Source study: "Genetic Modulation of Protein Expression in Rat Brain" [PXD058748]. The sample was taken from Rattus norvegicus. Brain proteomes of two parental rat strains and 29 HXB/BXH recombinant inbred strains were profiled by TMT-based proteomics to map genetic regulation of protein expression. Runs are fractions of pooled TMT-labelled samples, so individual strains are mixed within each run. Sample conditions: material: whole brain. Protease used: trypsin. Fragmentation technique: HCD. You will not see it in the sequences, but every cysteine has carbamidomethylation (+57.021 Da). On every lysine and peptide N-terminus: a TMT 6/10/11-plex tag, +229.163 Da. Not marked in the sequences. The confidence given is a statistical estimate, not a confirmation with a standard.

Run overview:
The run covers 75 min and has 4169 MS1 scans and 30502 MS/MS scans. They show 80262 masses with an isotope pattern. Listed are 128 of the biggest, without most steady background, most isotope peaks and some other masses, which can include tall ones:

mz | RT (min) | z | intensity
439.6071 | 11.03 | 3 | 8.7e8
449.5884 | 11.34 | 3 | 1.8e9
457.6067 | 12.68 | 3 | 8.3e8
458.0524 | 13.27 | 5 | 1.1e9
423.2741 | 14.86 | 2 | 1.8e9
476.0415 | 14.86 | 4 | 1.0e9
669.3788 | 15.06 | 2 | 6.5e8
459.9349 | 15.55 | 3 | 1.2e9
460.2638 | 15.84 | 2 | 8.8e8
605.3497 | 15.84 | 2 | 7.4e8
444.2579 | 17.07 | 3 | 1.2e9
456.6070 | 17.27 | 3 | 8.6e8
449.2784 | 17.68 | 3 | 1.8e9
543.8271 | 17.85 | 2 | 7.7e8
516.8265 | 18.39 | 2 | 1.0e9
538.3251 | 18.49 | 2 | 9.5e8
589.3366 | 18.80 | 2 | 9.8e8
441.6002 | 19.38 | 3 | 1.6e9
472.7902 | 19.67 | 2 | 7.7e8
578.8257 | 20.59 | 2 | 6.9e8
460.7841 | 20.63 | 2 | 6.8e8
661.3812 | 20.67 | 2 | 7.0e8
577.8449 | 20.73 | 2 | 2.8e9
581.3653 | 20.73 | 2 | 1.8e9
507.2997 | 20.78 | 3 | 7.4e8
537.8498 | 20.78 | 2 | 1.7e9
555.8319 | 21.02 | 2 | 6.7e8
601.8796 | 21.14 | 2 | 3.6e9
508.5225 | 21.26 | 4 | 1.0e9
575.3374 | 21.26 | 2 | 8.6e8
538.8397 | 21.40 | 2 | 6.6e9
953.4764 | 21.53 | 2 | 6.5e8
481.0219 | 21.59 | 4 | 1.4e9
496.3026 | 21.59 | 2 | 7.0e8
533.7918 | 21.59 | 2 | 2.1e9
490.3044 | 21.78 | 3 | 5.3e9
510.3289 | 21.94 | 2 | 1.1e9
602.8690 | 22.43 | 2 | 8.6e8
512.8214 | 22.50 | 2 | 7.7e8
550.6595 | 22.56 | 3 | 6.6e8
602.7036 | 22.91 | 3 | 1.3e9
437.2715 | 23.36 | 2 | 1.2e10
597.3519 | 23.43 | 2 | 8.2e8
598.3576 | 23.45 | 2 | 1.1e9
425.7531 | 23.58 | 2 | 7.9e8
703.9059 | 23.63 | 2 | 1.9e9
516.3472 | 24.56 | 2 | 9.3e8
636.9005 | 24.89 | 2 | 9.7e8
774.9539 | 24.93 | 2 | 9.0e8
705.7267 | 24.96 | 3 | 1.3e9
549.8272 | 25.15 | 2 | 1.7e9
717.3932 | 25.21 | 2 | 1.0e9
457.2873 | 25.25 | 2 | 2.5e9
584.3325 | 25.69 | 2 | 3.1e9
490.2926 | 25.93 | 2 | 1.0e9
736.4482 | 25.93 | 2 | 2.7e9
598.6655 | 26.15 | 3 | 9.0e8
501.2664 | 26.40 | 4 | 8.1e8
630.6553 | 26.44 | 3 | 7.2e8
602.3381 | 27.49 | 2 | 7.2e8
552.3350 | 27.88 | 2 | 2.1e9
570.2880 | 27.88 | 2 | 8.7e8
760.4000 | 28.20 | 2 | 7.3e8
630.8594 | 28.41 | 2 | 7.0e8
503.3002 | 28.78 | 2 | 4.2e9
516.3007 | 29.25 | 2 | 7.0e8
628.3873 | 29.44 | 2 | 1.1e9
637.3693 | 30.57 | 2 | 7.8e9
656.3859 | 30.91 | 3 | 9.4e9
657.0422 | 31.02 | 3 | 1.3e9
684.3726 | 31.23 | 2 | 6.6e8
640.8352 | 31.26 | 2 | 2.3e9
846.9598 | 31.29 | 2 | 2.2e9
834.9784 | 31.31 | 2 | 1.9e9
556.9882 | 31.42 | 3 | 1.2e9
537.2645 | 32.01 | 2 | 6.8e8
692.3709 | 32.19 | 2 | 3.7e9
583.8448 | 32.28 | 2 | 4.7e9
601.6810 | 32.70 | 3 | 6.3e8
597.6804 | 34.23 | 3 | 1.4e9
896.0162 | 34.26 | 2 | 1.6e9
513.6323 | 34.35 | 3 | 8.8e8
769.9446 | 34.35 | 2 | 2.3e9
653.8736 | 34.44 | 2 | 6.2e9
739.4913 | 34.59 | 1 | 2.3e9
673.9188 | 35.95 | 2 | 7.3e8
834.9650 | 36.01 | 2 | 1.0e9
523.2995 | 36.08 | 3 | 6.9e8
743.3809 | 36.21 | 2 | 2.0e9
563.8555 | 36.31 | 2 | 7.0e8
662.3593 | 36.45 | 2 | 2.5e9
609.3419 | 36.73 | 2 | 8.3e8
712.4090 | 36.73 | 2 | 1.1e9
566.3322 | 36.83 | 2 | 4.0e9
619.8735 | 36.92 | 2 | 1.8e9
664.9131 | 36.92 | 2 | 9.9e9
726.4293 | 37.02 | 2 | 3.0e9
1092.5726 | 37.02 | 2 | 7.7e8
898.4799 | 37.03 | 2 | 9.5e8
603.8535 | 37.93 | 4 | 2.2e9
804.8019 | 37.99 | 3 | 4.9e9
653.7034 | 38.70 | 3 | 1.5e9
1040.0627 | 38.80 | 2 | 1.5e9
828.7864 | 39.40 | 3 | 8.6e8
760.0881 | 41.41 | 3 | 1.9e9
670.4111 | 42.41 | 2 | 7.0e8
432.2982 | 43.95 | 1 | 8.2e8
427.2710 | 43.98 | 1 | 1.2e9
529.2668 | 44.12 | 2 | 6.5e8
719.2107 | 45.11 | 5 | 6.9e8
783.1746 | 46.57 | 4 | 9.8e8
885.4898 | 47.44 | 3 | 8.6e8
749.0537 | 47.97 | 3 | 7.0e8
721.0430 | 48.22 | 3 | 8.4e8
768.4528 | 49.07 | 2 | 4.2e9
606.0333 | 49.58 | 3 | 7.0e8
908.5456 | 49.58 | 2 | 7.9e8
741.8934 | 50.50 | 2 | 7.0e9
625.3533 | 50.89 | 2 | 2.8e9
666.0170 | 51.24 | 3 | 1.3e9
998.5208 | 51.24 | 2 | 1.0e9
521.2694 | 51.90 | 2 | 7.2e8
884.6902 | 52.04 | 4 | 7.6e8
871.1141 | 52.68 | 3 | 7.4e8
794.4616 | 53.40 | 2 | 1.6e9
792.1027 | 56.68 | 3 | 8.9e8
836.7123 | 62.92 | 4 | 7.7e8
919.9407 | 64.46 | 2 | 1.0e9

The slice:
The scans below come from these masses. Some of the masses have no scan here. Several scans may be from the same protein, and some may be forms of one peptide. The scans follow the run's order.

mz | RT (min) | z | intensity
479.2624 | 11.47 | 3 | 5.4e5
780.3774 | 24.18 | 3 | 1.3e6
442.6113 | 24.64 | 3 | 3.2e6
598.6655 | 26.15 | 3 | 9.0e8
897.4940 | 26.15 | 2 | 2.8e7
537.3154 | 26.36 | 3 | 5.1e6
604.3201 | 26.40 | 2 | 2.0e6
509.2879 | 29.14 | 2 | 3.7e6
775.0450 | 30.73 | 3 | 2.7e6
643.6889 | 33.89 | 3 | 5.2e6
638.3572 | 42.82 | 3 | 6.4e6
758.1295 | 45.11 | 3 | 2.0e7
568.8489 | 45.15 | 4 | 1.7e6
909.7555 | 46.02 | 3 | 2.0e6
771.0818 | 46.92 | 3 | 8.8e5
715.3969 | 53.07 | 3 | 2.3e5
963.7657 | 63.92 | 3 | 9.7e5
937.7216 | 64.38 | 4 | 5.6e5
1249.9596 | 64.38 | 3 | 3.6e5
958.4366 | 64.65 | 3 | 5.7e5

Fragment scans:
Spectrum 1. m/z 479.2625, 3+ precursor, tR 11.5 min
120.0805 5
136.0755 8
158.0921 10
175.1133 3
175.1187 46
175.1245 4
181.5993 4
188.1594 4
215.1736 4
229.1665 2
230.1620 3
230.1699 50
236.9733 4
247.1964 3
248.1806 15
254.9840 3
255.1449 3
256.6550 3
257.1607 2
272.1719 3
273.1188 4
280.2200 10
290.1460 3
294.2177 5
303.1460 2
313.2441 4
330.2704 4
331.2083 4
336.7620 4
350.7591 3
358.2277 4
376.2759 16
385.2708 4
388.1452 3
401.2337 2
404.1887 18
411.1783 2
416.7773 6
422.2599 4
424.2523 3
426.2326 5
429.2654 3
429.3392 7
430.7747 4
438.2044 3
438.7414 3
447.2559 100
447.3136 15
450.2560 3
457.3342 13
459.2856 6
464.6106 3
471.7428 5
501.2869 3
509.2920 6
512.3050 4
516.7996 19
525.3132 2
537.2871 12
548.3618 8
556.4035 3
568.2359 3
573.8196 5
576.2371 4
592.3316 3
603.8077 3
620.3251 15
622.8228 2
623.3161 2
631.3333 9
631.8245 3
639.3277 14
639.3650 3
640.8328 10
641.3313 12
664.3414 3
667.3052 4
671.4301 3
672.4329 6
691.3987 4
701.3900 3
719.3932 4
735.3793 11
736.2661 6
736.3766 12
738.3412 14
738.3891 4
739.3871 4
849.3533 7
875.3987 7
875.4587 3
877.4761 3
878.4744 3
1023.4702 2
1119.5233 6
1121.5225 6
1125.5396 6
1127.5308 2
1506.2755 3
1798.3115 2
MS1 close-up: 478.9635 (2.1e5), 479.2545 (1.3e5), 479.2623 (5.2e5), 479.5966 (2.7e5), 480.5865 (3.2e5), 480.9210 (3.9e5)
Identified fragments: y1-NH3 = 158.09, y1 = 175.12, cleaved tag = 230.17, y2-NH3 = 273.12, y2 = 290.15, b1++ = 294.22, b2++ = 350.76, y3 = 404.19, b3-NH3++ = 422.26, b3++ = 430.77, b4++ = 459.29, b5++ = 516.80, b6++ = 573.82, y5 = 576.24, b7-NH3++ = 622.82, b7++ = 631.33, y6 = 736.27, y7 = 849.35
Best hit: KLCGDNDR
Estimated confidence: 99%
Protein: Coiled coil domain containing 88A (Ccdc88a, A0ABK0LW68)

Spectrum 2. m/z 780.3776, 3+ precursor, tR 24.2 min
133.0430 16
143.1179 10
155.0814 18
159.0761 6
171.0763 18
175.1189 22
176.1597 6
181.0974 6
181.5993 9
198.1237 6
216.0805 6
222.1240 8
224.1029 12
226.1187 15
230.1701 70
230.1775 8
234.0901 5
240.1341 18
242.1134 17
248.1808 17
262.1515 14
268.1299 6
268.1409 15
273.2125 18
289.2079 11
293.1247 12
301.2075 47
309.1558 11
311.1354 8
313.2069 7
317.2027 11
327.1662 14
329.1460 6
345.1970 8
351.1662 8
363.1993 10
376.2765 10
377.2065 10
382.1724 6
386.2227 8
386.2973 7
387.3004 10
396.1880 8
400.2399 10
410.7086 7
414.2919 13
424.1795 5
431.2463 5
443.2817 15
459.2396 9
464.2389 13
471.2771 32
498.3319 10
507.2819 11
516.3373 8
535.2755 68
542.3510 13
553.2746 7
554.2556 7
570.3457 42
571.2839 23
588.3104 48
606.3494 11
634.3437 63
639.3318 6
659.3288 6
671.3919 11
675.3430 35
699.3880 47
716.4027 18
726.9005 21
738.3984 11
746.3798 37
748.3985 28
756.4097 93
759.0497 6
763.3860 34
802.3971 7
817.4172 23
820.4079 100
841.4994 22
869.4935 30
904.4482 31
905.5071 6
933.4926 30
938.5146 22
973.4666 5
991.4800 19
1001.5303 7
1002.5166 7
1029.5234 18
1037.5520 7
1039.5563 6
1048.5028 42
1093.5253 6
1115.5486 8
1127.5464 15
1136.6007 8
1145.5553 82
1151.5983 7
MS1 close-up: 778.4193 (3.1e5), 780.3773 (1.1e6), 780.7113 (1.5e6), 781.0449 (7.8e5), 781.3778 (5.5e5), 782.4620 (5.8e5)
Identified fragments: imm C(cam) = 133.04, int(PG) = 155.08, int(SA) = 159.08, y1 = 175.12, int(PQ-CO) = 198.12, int(PGS-H2O) = 224.10, int(PQ) = 226.12, cleaved tag = 230.17, int(PGS) = 242.11, y2 = 262.15, int(PQT-H2O) = 309.16, int(PQT) = 327.17, int(PGSS) = 329.15, y3 = 363.20, b1 = 377.21, b2-CH4SO = 400.24, b2 = 464.24, b3-CH4SO = 471.28, a3 = 507.28, b3 = 535.28, b4-CH4SO = 570.35, y5-NH3 = 571.28, y5 = 588.31, a4 = 606.35, b4 = 634.34, y6 = 675.34, b5-CH4SO = 699.39, y7 = 746.38, b6-CH4SO = 756.41, precursor-CH4SO+++ = 759.05, b5 = 763.39, b6-H2O = 802.40, y8 = 817.42, b6 = 820.41, b7-CH4SO = 869.49, y9 = 904.45, b7 = 933.49, y10-H2O = 973.47, y10 = 991.48, b8-CH4SO = 1029.52, y11 = 1048.50, b8 = 1093.53, y12-H2O = 1127.55, y12 = 1145.56
Best hit: M[Oxidation]SAVEGICTPGSSAASPQTSR
Estimated confidence: 99%
Protein: Complement C5 (C5, P08650)

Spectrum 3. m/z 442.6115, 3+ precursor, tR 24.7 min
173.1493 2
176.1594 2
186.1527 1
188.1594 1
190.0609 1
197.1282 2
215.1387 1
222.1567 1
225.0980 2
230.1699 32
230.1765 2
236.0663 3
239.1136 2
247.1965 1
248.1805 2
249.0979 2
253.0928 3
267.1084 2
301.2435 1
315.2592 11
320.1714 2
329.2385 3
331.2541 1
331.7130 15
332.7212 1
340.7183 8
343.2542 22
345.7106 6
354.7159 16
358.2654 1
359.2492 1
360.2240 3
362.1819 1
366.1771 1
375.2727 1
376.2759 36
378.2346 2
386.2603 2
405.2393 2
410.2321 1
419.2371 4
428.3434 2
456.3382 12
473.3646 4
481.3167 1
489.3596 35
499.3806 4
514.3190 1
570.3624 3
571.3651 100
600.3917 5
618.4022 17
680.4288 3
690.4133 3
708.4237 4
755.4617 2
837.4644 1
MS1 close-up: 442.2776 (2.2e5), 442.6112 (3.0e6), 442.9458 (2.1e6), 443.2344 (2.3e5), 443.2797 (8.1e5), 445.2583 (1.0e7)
Identified fragments: int(HD-CO) = 225.10, cleaved tag = 230.17, int(HD) = 253.09, a1 = 315.26, b1 = 343.25, b4-H2O++ = 345.71, b4++ = 354.72, y1-H2O = 358.27, y1-NH3 = 359.25, int(HDI) = 366.18, y1 = 376.28, b5-H2O++ = 410.23, b5++ = 419.24, y2 = 489.36, y3-H2O = 600.39, y3 = 618.40, a4 = 680.43, b4-H2O = 690.41, b4 = 708.42, b5 = 837.46
Best hit: LHDIEIK
Estimated confidence: 45%
Alternative assignments: LHDLELK, probability 45%
The sequence fits with Ile and with Leu.
Protein: Nitric oxide synthase 3 (Nos3, Q62600)

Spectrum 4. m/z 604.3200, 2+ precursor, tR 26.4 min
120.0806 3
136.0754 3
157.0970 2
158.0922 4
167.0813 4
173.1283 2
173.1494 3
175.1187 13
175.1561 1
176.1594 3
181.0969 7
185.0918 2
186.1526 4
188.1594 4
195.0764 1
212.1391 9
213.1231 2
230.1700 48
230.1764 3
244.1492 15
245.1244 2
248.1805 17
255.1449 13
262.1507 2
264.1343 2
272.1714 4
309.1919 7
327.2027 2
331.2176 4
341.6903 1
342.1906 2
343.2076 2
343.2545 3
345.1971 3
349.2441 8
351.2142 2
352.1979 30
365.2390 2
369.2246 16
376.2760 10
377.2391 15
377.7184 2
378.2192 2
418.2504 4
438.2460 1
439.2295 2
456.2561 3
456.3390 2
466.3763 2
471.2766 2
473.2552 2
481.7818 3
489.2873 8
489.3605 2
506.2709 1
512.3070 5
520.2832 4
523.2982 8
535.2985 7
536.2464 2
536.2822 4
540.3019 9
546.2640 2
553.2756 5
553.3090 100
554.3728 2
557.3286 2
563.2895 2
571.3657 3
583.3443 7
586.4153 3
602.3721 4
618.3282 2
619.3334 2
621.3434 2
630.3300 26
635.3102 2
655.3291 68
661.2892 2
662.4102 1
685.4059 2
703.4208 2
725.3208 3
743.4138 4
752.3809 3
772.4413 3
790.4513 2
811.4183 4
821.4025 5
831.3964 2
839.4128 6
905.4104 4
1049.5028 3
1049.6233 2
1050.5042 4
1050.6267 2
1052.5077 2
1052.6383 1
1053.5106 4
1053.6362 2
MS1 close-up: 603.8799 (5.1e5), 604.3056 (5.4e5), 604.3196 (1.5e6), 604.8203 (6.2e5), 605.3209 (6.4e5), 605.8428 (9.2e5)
Identified fragments: imm F = 120.08, imm Y = 136.08, int(PS-CO) = 157.10, y1-NH3 = 158.09, int(PS-H2O) = 167.08, y1 = 175.12, int(PS) = 185.09, cleaved tag = 230.17, y2-NH3 = 255.14, y2 = 272.17, a1 = 349.24, y3-H2O = 351.21, y3-NH3 = 352.20, y3 = 369.22, b1 = 377.24, y4-H2O = 438.25, y4-NH3 = 439.23, y4 = 456.26, a2 = 512.31, y5-H2O = 535.30, y5-NH3 = 536.28, b2 = 540.30, y5 = 553.31, b3 = 655.33, b4 = 752.38, a5 = 811.42, b5-H2O = 821.40, y7 = 831.40, b5 = 839.41
Best hit: FYDPSPPR
Estimated confidence: 99%
Protein: Coiled coil domain containing 88A (Ccdc88a, A0ABK0LW68)

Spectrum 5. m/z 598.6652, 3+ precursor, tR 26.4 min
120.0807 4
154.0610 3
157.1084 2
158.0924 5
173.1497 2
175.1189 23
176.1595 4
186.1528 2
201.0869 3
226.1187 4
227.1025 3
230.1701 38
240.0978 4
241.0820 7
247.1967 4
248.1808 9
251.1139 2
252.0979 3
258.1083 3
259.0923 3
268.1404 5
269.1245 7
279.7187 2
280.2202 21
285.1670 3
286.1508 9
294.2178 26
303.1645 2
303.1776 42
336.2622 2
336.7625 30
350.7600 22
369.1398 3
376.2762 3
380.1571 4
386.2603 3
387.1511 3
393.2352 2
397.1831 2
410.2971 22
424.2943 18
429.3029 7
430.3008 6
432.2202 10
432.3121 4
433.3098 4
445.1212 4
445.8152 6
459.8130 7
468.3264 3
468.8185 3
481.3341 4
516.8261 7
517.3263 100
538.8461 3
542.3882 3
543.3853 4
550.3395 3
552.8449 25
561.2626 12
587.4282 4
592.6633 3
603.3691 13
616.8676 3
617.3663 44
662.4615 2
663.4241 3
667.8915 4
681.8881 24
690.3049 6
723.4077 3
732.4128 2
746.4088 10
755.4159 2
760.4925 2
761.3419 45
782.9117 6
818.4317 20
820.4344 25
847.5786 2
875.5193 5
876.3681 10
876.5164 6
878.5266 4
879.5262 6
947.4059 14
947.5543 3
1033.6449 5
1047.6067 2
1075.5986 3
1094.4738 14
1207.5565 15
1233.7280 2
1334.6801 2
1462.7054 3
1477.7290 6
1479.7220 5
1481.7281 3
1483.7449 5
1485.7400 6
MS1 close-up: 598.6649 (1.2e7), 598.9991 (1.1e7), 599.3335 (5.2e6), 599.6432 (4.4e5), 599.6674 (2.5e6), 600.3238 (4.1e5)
Identified fragments: imm F = 120.08, y1-H2O = 157.11, y1-NH3 = 158.09, y1 = 175.12, int(AE) = 201.09, cleaved tag = 230.17, int(EQ-H2O) = 240.10, int(EE-H2O) = 241.08, int(EQ) = 258.11, int(EE) = 259.09, y2-H2O = 285.17, y2-NH3 = 286.15, b1++ = 294.22, y2 = 303.18, b2++ = 350.76, int(EEQ-H2O) = 369.14, int(EEQ) = 387.15, b3++ = 424.29, y3 = 432.22, b4++ = 459.81, b5++ = 517.33, b6++ = 552.84, y4 = 561.26, b1 = 587.43, precursor-H2O+++ = 592.66, b7++ = 617.37, b8++ = 681.89, y5 = 690.30, b9++ = 746.41, y6 = 761.34, b3 = 847.58, y7 = 876.37, y8 = 947.41, b5 = 1033.64, y9 = 1094.47, y10 = 1207.56, b7 = 1233.73
Best hit: KLFADAEEEQR
Estimated confidence: 99%
Protein: Vesicle-fusing ATPase (Nsf, Q9QUL6)

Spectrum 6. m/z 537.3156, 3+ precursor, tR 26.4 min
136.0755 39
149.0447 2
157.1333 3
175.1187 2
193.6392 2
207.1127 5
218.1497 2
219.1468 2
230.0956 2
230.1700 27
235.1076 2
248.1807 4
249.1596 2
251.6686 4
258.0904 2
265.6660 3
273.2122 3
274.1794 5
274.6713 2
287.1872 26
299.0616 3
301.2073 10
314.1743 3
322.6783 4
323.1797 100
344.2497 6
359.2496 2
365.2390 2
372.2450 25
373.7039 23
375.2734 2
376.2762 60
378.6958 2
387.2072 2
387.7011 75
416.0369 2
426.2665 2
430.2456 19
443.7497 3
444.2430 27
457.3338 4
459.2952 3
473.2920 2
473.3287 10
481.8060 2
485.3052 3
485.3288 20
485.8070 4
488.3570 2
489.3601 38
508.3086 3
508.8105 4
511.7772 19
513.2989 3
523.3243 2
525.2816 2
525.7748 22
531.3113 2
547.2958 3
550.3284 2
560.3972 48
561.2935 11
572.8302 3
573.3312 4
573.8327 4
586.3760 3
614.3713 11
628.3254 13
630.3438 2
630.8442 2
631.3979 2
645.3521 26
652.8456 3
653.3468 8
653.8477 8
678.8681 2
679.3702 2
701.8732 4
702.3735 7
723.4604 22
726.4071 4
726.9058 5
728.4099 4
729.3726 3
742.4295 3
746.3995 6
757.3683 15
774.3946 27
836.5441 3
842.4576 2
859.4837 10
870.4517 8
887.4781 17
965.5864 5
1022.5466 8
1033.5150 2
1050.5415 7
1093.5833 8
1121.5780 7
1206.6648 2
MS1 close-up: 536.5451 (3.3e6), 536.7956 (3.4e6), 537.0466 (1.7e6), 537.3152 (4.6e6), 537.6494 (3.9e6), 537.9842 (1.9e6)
Identified fragments: imm Y = 136.08, b1++ = 193.64, int(YA-CO) = 207.11, cleaved tag = 230.17, int(YA) = 235.11, b3++ = 265.67, b4-H2O++ = 314.17, b4++ = 323.18, y1-NH3 = 359.25, y1 = 376.28, b5-H2O++ = 378.70, b5++ = 387.70, b2-NH3 = 426.27, b6++ = 444.24, y2 = 489.36, b3-NH3 = 513.30, b7++ = 525.77, precursor-H2O+++ = 531.31, y3 = 560.40, b8++ = 561.29, b4-NH3 = 628.33, b4 = 645.35, y4 = 723.46, a5 = 746.40, b5-NH3 = 757.37, b5 = 774.39, y5 = 836.54, a6 = 859.48, b6-NH3 = 870.45, b6 = 887.48, y6 = 965.59, a7 = 1022.55, b7-NH3 = 1033.52, b7 = 1050.54, a8 = 1093.58, b8 = 1121.58, y9-H2O = 1206.66
Best hit: RGSDELYAIK
Estimated confidence: 99%
Protein: Protein kinase C gamma type (Prkcg, P63319)

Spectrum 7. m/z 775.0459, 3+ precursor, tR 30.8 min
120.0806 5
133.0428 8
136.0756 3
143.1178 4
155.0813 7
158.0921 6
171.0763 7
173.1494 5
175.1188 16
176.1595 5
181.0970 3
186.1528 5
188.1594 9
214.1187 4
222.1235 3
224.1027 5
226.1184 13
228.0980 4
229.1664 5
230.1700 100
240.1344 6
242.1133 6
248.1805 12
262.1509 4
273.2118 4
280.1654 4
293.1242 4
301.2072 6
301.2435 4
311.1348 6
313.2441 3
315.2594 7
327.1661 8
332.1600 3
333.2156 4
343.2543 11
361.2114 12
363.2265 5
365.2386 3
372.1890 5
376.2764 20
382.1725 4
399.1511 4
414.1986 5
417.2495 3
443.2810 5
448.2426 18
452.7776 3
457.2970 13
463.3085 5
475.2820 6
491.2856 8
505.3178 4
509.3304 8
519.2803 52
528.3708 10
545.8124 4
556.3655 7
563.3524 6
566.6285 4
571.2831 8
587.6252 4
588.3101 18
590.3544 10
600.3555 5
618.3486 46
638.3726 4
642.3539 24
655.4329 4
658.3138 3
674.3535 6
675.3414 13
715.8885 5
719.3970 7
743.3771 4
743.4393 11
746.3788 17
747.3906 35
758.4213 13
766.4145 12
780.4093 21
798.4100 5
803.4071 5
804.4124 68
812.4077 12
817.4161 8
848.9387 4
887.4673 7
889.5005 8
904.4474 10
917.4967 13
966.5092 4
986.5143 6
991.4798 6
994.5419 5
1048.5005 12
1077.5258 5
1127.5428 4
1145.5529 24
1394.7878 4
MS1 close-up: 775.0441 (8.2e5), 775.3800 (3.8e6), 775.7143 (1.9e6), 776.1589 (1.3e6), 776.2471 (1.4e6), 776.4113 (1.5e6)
Relative to scan 2, the neutral mass is about 16.00 Da lighter. Recurring here: that scan's y5, y6, y7, y8, y9, y10, y11 and y12. Shifted by that mass: that scan's b1 to 361.21, b2 to 448.24, b3 to 519.28, b4 to 618.35, b5 to 747.39.
Identified fragments: imm C(cam) = 133.04, int(PG) = 155.08, y1-NH3 = 158.09, y1 = 175.12, int(PGS-H2O) = 224.10, int(PQ) = 226.12, cleaved tag = 230.17, int(PGS) = 242.11, y2 = 262.15, int(PQT) = 327.17, a1 = 333.22, b1 = 361.21, int(SPQT) = 414.20, b2 = 448.24, a3 = 491.29, b3 = 519.28, y5-NH3 = 571.28, y5 = 588.31, a4 = 590.35, b4 = 618.35, y6-NH3 = 658.31, y6 = 675.34, a5 = 719.40, y7 = 746.38, b5 = 747.39, b6 = 804.41, y8 = 817.42, a7 = 889.50, y9 = 904.45, b7 = 917.50, y10 = 991.48, y11 = 1048.50, b8 = 1077.53, y12-H2O = 1127.54, y12 = 1145.55
Best hit: MSAVEGICTPGSSAASPQTSR
Estimated confidence: 99%
Protein: Complement C5 (C5, P08650)

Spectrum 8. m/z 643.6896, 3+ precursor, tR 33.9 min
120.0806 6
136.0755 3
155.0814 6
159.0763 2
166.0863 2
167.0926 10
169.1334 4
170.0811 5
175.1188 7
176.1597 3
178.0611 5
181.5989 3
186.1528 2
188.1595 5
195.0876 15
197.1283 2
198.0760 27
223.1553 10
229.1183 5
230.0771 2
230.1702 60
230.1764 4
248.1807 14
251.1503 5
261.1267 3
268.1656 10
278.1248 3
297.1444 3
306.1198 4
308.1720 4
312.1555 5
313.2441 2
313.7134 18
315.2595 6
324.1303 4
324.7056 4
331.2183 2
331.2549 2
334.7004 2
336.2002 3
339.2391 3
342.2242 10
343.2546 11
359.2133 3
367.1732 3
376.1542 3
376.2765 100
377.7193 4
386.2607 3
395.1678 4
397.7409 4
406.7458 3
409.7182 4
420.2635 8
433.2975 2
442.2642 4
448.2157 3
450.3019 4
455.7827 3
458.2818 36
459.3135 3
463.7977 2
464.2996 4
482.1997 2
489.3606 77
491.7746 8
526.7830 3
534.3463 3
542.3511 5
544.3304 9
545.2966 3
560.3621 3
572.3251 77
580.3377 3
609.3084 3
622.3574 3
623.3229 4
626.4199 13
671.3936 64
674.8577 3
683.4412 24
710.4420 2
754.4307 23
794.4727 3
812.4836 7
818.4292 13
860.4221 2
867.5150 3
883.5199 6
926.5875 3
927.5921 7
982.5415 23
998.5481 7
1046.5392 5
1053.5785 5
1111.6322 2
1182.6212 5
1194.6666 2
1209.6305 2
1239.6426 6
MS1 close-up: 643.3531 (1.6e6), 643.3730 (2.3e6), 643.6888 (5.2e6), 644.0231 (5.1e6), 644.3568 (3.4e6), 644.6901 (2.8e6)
Identified fragments: int(GH-CO) = 167.09, int(GH) = 195.09, int(HI-CO) = 223.16, int(LD) = 229.12, int(DN) = 230.08, cleaved tag = 230.17, int(HI) = 251.15, int(M[Oxidation]L) = 261.13, int(EGH-H2O) = 306.12, int(GHI) = 308.17, y3++ = 313.71, a1 = 315.26, int(EGH) = 324.13, y4++ = 342.22, b1 = 343.25, int(M[Oxidation]LD) = 376.15, y1 = 376.28, int(AEGH) = 395.17, y5-H2O++ = 397.74, y5++ = 406.75, y6++ = 442.26, b2 = 458.28, y2 = 489.36, a3 = 544.33, b3 = 572.33, precursor-CH4SO+++ = 622.36, y3 = 626.42, b4 = 671.39, y4 = 683.44, b5-CH4SO = 754.43, y5-H2O = 794.47, y5 = 812.48, b5 = 818.43, b6-CH4SO = 867.52, y6 = 883.52, b7-CH4SO = 982.54, y7 = 998.55, b7 = 1046.54, b8-CH4SO = 1053.58, y8 = 1111.63, b9-CH4SO = 1182.62, y9-CH4SO = 1194.67, b10-CH4SO = 1239.64
Best hit: LDNVM[Oxidation]LDAEGHIK
Estimated confidence: 99%
Protein: Protein kinase C gamma type (Prkcg, P63319)

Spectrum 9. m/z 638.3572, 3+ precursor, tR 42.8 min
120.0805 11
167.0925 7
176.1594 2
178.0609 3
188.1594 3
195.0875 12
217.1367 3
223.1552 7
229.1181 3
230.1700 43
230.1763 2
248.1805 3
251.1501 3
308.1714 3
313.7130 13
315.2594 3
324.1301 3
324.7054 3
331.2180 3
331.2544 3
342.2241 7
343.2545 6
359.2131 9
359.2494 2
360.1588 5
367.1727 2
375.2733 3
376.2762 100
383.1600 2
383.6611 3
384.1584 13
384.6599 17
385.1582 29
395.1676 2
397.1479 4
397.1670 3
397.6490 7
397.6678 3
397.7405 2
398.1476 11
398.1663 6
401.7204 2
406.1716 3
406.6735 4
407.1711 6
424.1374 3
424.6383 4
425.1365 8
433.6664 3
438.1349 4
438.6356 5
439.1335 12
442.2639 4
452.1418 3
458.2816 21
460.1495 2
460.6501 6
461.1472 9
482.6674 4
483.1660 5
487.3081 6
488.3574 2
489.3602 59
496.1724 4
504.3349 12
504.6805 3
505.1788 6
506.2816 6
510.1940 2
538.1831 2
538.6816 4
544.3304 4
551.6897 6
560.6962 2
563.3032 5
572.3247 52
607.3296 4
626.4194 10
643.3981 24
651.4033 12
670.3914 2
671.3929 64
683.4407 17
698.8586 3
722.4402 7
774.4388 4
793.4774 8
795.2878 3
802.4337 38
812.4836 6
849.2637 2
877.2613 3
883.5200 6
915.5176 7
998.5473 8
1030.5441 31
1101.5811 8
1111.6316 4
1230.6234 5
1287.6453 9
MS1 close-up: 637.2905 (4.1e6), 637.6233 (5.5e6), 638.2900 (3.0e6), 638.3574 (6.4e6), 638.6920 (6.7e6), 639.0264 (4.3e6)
Relative to scan 8, the neutral mass is about 16.00 Da lighter. Recurring here: that scan's y3++, y4, y4++, y5, y6, y6++, y7 and y8. Shifted by that mass: scan 8's b5 to 802.43, b7 to 1030.54.
Identified fragments: int(GH-CO) = 167.09, int(GH) = 195.09, int(HI-CO) = 223.16, int(LD) = 229.12, cleaved tag = 230.17, int(HI) = 251.15, int(GHI) = 308.17, y3++ = 313.71, a1 = 315.26, int(EGH) = 324.13, y4++ = 342.22, b1 = 343.25, y1-NH3 = 359.25, int(MLD) = 360.16, y1 = 376.28, int(AEGH) = 395.17, y5-H2O++ = 397.74, y6++ = 442.26, b2 = 458.28, y2 = 489.36, a3 = 544.33, b3 = 572.32, y3 = 626.42, a4 = 643.40, b4 = 671.39, y4 = 683.44, a5 = 774.44, b5 = 802.43, y5 = 812.48, y6 = 883.52, b6 = 915.52, y7 = 998.55, b7 = 1030.54, b8 = 1101.58, y8 = 1111.63, b9 = 1230.62, b10 = 1287.65
Best hit: LDNVMLDAEGHIK
Estimated confidence: 99%
Protein: Protein kinase C gamma type (Prkcg, P63319)

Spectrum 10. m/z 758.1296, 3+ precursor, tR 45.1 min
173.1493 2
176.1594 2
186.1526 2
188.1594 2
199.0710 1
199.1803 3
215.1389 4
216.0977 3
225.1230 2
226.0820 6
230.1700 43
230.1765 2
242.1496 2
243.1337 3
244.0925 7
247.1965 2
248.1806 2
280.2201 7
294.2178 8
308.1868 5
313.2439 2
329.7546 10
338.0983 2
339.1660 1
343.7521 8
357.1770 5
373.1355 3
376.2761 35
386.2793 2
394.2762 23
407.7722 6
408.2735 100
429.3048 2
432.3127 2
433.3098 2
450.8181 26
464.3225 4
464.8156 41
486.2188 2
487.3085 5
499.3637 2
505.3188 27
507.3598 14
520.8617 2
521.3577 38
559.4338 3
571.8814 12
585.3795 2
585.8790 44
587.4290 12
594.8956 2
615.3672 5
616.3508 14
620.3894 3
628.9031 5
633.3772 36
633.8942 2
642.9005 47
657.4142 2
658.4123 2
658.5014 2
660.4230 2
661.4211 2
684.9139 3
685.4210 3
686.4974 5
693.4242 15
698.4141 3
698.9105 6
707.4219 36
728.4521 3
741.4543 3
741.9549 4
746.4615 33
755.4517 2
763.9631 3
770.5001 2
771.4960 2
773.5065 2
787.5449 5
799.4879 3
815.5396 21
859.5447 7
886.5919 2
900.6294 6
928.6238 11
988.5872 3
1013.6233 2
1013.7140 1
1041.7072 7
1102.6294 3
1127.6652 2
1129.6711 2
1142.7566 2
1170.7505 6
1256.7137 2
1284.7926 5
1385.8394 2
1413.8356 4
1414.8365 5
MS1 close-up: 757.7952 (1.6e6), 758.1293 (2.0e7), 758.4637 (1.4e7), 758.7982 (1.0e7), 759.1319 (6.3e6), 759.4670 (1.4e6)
Identified fragments: int(EI-CO) = 215.14, int(EN-CO) = 216.10, int(EI-H2O) = 225.12, int(EN-H2O) = 226.08, cleaved tag = 230.17, int(IQ) = 242.15, int(EI) = 243.13, int(EN) = 244.09, b1++ = 294.22, y3-H2O++ = 308.19, int(LEN-H2O) = 339.17, b2++ = 343.75, int(LEN) = 357.18, int(ENE) = 373.14, y1 = 376.28, b3++ = 408.27, b4++ = 464.82, int(LENE) = 486.22, y2-H2O = 487.31, y2 = 505.32, b5++ = 521.36, a1 = 559.43, b6++ = 585.88, b1 = 587.43, y3-H2O = 615.37, y3 = 633.38, b7-H2O++ = 633.89, b7++ = 642.90, a2 = 658.50, b2 = 686.50, b8-H2O++ = 698.41, b8-NH3++ = 698.91, b8++ = 707.42, y4-H2O = 728.45, y4 = 746.46, b9-NH3++ = 755.45, b9++ = 763.96, a3 = 787.54, b3 = 815.54, y5 = 859.54, a4 = 900.63, b4 = 928.62, y6 = 988.59, a5 = 1013.71, b5 = 1041.71, y7 = 1102.63, a6 = 1142.76, b6 = 1170.75, b7 = 1284.79, a8 = 1385.84, b8 = 1413.84, b8 13C = 1414.84
Best hit: KVEILENEIIQEK
Estimated confidence: 99%
Protein: Coiled coil domain containing 88A (Ccdc88a, A0ABK0LW68)

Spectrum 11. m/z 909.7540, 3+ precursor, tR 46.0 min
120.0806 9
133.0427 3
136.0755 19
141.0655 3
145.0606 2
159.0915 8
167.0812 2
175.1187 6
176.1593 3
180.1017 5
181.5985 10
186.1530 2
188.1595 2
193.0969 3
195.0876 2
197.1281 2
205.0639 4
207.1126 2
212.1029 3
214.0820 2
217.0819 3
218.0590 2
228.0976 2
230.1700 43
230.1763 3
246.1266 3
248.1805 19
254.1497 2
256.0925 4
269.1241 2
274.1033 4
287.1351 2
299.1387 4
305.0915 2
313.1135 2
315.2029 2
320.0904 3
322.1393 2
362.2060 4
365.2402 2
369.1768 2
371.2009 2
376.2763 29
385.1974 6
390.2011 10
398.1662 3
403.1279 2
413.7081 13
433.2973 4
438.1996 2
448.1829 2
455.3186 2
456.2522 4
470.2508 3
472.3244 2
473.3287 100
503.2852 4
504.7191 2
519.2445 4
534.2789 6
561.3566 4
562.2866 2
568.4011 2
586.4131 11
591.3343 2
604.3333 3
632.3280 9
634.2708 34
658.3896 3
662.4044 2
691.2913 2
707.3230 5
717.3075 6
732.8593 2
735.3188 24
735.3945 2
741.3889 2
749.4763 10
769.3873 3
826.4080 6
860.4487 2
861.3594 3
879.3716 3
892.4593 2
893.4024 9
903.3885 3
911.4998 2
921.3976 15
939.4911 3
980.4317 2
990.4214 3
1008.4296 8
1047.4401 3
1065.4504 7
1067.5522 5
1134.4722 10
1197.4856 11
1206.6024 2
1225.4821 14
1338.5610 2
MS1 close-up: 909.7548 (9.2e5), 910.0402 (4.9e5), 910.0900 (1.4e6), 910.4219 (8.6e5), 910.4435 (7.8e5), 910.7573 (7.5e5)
Identified fragments: imm C(cam) = 133.04, imm Y = 136.08, int(SG) = 145.06, imm W = 159.09, int(M[Oxidation]G) = 205.06, int(DT) = 217.08, int(GC) = 218.06, cleaved tag = 230.17, int(GDT-H2O) = 256.09, int(GDT) = 274.10, int(SGC) = 305.09, int(M[Oxidation]GD) = 320.09, int(TGY) = 322.14, a1 = 362.21, y1 = 376.28, b1 = 390.20, y2-H2O = 455.32, y2 = 473.33, b2 = 519.24, y3-H2O = 568.40, y3 = 586.41, b3 = 634.27, a4 = 707.32, b4-H2O = 717.31, b4 = 735.32, y4 = 749.48, a5 = 893.40, b5-H2O = 903.39, b5 = 921.40, a6 = 980.43, b6-H2O = 990.42, b6 = 1008.43, b7-H2O = 1047.44, b7 = 1065.45, a8 = 1197.49, b8 = 1225.48, b9 = 1338.56
Best hit: CEDTWSGCIM[Oxidation]GDTGYYLPK
Estimated confidence: 99%
Protein: ADAM metallopeptidase domain 22 (Adam22, M0R5P8)

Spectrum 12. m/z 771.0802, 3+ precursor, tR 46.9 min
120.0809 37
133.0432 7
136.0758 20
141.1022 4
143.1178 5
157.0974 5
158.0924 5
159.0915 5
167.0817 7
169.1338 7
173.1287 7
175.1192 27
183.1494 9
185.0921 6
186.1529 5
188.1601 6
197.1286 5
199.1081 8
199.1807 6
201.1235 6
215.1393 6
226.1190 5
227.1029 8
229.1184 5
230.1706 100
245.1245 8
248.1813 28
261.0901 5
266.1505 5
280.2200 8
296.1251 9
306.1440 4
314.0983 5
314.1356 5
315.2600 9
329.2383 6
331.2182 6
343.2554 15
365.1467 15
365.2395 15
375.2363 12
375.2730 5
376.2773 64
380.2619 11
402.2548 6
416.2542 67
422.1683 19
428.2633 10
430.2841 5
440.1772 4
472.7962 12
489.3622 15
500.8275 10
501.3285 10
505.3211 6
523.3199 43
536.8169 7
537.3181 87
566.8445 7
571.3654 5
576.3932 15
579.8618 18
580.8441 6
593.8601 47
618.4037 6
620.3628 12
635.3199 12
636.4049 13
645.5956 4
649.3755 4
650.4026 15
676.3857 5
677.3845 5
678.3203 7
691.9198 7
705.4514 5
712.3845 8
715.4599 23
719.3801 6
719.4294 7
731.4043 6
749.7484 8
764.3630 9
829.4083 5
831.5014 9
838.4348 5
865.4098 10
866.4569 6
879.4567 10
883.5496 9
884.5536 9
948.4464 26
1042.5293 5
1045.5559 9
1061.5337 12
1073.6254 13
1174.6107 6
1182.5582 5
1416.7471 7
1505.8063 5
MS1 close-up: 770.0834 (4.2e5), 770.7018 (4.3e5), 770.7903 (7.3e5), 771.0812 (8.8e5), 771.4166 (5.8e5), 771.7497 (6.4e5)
Identified fragments: y1-NH3 = 158.09, y1 = 175.12, cleaved tag = 230.17, y2-NH3 = 245.12, y3 = 375.24, b3++ = 416.25, b4++ = 472.80, b5++ = 537.32, b6++ = 593.86, y5 = 635.32, b7++ = 650.40, precursor-CH4SO+++ = 749.75, y6 = 764.36, b3 = 831.50, y7 = 865.41, y8-CH4SO = 948.45, y9-CH4SO = 1061.53, b5 = 1073.63, y10-CH4SO = 1174.61, y12-CH4SO = 1416.75
Best hit: KEDLELIM[Oxidation]TEMEISR
Estimated confidence: 99%
Protein: Huntingtin interacting protein K (Hypk, A0ABK0LRE4)

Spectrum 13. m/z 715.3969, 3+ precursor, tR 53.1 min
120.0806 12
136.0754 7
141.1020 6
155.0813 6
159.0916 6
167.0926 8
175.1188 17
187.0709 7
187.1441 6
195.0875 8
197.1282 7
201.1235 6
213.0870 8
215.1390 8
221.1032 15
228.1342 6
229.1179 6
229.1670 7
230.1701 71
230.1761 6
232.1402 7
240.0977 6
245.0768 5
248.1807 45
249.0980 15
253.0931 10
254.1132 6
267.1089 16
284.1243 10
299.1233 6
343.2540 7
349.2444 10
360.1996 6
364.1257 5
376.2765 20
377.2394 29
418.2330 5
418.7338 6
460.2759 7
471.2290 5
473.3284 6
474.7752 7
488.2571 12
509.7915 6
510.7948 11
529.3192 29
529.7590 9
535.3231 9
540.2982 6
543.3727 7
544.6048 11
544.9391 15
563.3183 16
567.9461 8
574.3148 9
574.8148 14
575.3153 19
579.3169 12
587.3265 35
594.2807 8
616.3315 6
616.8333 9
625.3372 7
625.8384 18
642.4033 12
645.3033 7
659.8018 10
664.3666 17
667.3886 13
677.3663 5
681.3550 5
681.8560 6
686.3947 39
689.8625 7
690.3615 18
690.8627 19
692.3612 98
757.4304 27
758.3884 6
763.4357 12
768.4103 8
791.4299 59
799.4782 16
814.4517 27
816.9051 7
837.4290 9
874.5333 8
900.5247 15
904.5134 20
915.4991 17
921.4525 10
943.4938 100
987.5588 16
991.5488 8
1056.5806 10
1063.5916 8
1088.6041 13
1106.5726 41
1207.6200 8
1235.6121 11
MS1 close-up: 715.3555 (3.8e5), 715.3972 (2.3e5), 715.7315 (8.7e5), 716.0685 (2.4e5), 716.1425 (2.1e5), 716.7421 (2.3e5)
Identified fragments: y1 = 175.12, cleaved tag = 230.17, y2 = 232.14, b1 = 343.25, y3 = 360.20, y4-NH3 = 471.23, y4 = 488.26, b3 = 529.32, y5 = 587.33, b4 = 642.40, y6 = 686.39, b5 = 757.43, y7 = 799.48, b6 = 814.45, y8 = 900.52, a7 = 915.50, b7 = 943.49, y9 = 987.56, b8 = 1056.58, y10 = 1088.60
Best hit: LGELDGEITSTLVVQQGR
Estimated confidence: 99%
Protein: ADAM metallopeptidase domain 22 (Adam22, M0R5P8)

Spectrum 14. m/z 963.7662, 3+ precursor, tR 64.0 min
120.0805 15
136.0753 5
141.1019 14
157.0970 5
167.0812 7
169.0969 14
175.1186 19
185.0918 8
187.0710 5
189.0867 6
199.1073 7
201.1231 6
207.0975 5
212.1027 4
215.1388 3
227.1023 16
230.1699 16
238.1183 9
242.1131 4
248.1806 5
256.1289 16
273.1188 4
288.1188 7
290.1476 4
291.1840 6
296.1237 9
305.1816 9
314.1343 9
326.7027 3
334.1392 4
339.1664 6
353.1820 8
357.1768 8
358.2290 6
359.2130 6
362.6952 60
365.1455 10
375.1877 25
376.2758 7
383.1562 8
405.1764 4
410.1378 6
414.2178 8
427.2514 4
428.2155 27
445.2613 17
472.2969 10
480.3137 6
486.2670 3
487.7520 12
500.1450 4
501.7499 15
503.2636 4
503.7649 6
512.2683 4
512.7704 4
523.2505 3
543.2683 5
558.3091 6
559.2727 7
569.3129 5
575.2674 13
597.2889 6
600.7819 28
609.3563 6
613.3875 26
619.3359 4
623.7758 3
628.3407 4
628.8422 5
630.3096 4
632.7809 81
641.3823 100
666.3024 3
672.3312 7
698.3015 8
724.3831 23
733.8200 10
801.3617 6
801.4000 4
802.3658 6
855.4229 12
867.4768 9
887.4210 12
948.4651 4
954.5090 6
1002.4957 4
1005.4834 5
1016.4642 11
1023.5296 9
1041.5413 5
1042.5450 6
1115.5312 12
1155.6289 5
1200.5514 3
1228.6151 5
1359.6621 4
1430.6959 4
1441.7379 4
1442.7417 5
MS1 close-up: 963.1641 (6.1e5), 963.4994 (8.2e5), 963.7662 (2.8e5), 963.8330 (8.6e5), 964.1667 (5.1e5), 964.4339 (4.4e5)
Identified fragments: imm F = 120.08, y1 = 175.12, cleaved tag = 230.17, y2-NH3 = 273.12, y2 = 290.15, b3++ = 305.18, b1 = 359.21, b4++ = 362.70, int(FM[Oxidation]D) = 410.14, b5++ = 428.22, b2 = 472.30, b6++ = 501.75, b7++ = 575.27, b3 = 609.36, b8-H2O++ = 623.78, b8++ = 632.78, b9++ = 698.30, b4 = 724.38, b10++ = 733.82, b5 = 855.42, b6 = 1002.50, b8-CH4SO = 1200.55, y12-CH4SO = 1359.66, y13-CH4SO = 1430.70
Best hit: ELHDMFM[Oxidation]DMAM[Oxidation]LVESQGEMIDR
Estimated confidence: 60%
Alternative assignments: ELHDMFM[Oxidation]DMAMLVESQGEM[Oxidation]IDR, probability 35%
The doubt is over which residue is modified.
Protein: Syntaxin-1A (Stx1a, P32851)

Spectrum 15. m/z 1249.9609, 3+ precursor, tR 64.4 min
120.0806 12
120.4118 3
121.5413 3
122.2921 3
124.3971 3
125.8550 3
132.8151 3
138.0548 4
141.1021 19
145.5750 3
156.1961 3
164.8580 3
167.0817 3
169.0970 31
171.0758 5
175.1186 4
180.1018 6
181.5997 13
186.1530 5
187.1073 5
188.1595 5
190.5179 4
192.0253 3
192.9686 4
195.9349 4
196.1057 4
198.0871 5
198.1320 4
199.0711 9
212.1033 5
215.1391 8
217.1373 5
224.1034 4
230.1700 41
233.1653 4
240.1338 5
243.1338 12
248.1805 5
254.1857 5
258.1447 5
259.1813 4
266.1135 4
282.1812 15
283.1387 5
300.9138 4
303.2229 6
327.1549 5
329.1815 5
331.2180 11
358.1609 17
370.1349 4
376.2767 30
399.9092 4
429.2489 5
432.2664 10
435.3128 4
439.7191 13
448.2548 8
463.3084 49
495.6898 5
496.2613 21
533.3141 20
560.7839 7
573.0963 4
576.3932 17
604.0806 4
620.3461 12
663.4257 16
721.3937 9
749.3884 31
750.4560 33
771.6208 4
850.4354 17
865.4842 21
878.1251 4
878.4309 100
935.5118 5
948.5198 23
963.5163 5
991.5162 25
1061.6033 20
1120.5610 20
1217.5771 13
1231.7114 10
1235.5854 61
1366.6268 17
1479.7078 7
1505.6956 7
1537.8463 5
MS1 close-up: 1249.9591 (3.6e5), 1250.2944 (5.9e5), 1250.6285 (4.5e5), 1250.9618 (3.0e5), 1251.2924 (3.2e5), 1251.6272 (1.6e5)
Identified fragments: imm F = 120.08, int(PA-CO) = 141.10, int(PA) = 169.10, int(NP) = 212.10, int(EL-CO) = 215.14, cleaved tag = 230.17, int(SGI-H2O) = 240.13, int(EL) = 243.13, int(SGI) = 258.14, int(PAI) = 282.18, int(NPA) = 283.14, a1 = 303.22, int(ASGI) = 329.18, b1 = 331.22, int(LED) = 358.16, y1 = 376.28, int(PAIF) = 429.25, b2 = 432.27, y2 = 463.31, b3 = 533.31, y3 = 576.39, b4 = 620.35, y4 = 663.43, a5 = 721.39, b5 = 749.39, y5 = 750.46, a6 = 850.44, y6 = 865.48, b6 = 878.43, y7-CH4SO = 948.52, a7 = 963.52, b7 = 991.52, y8-CH4SO = 1061.60, b8 = 1120.56, b9-H2O = 1217.58, y10-CH4SO = 1231.71, b9 = 1235.59, b10 = 1366.63, b11 = 1479.71
Best hit: TTTSEELEDMLESGNPAIFASGIIM[Oxidation]DSSISK
Estimated confidence: 99%
Protein: Syntaxin-1A (Stx1a, P32851)

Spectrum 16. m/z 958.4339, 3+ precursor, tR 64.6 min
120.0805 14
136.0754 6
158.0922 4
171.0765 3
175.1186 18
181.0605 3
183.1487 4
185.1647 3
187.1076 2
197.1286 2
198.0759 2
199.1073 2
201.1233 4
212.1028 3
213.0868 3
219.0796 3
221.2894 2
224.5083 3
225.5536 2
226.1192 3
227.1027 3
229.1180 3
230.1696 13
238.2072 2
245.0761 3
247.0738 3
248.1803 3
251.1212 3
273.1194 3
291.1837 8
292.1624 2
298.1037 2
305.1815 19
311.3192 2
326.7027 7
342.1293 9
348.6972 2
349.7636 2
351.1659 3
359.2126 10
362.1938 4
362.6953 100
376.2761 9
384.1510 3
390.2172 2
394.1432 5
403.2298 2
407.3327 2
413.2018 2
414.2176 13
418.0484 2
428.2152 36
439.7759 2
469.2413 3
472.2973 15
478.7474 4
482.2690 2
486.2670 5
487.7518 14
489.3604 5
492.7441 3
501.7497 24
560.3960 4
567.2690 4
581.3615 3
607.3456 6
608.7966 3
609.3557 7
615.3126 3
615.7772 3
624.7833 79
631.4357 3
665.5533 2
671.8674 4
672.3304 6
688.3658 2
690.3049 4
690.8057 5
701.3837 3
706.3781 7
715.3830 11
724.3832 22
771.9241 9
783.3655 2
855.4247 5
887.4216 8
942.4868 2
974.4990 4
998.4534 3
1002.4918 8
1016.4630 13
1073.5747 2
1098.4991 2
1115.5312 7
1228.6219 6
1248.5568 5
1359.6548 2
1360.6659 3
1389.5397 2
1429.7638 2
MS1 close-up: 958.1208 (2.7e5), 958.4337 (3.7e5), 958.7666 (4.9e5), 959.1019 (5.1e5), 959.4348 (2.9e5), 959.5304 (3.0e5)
Identified fragments: imm F = 120.08, y1-NH3 = 158.09, y1 = 175.12, int(VE-CO) = 201.12, int(AM[Oxidation]) = 219.08, int(VE) = 229.12, cleaved tag = 230.17, int(DM) = 247.07, y2-NH3 = 273.12, b3++ = 305.18, b1 = 359.21, b4++ = 362.70, int(DMF) = 394.14, y3 = 403.23, b5++ = 428.22, b2 = 472.30, b6-H2O++ = 492.74, b6++ = 501.75, b7++ = 567.27, a3 = 581.36, b3 = 609.36, b8-H2O++ = 615.78, b8++ = 624.78, b9++ = 690.30, b9++ 13C = 690.81, b4-H2O = 706.38, b4 = 724.38, b5 = 855.42, a6 = 974.50, b6 = 1002.49, b7-H2O = 1115.53, b8 = 1248.56, y12-CH4SO = 1359.65, y12-CH4SO 13C = 1360.67
Best hit: ELHDMFMDMAM[Oxidation]LVESQGEMIDR
Estimated confidence: 70%
Alternative assignments: ELHDMFMDMAMLVESQGEM[Oxidation]IDR, probability 25%
The doubt is over which residue is modified.
Protein: Syntaxin-1A (Stx1a, P32851)

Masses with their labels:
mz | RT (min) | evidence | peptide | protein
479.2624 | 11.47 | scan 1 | KLCGDNDR | Ccdc88a
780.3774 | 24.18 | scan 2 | M[Oxidation]SAVEGICTPGSSAASPQTSR | C5
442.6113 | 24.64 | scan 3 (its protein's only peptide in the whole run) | LHDIEIK (I or L uncertain) | Nos3 (rests on one peptide)
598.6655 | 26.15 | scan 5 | KLFADAEEEQR | Nsf
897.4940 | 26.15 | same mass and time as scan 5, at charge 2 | KLFADAEEEQR | Nsf
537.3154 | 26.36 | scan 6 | RGSDELYAIK | Prkcg
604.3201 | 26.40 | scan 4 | FYDPSPPR | Ccdc88a
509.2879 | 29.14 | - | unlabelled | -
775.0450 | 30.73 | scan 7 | MSAVEGICTPGSSAASPQTSR | C5
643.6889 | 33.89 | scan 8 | LDNVM[Oxidation]LDAEGHIK | Prkcg
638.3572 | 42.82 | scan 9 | LDNVMLDAEGHIK | Prkcg
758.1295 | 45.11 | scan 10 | KVEILENEIIQEK | Ccdc88a
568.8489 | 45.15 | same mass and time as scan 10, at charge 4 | KVEILENEIIQEK | Ccdc88a
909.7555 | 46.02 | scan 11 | CEDTWSGCIM[Oxidation]GDTGYYLPK | Adam22
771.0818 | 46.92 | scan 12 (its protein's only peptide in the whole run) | KEDLELIM[Oxidation]TEMEISR | Hypk (rests on one peptide)
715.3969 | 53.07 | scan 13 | LGELDGEITSTLVVQQGR | Adam22
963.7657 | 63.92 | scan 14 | ELHDMFM[Oxidation]DMAM[Oxidation]LVESQGEMIDR (site uncertain) | Stx1a
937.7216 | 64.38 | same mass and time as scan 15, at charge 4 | TTTSEELEDMLESGNPAIFASGIIM[Oxidation]DSSISK | Stx1a
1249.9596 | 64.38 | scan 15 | TTTSEELEDMLESGNPAIFASGIIM[Oxidation]DSSISK | Stx1a
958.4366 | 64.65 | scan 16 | ELHDMFMDMAM[Oxidation]LVESQGEMIDR (site uncertain) | Stx1a

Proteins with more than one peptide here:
- Scans 1, 4 and 10: 3 peptides of Coiled coil domain containing 88A (Ccdc88a, A0ABK0LW68). These scans cover residues 506-518, 1242-1249 and 1383-1390 of its 2016 residues.
- Scans 6, 8 and 9: 2 peptides of Protein kinase C gamma type (Prkcg, P63319). These scans cover residues 371-380 and 483-495 of its 697 residues.
- Scans 11 and 13: 2 peptides of ADAM metallopeptidase domain 22 (Adam22, M0R5P8). These scans cover residues 391-409 and 611-628 of its 961 residues.
- Scans 14, 15 and 16: 2 peptides of Syntaxin-1A (Stx1a, P32851). These scans cover residues 159-189 and 211-232 of its 288 residues.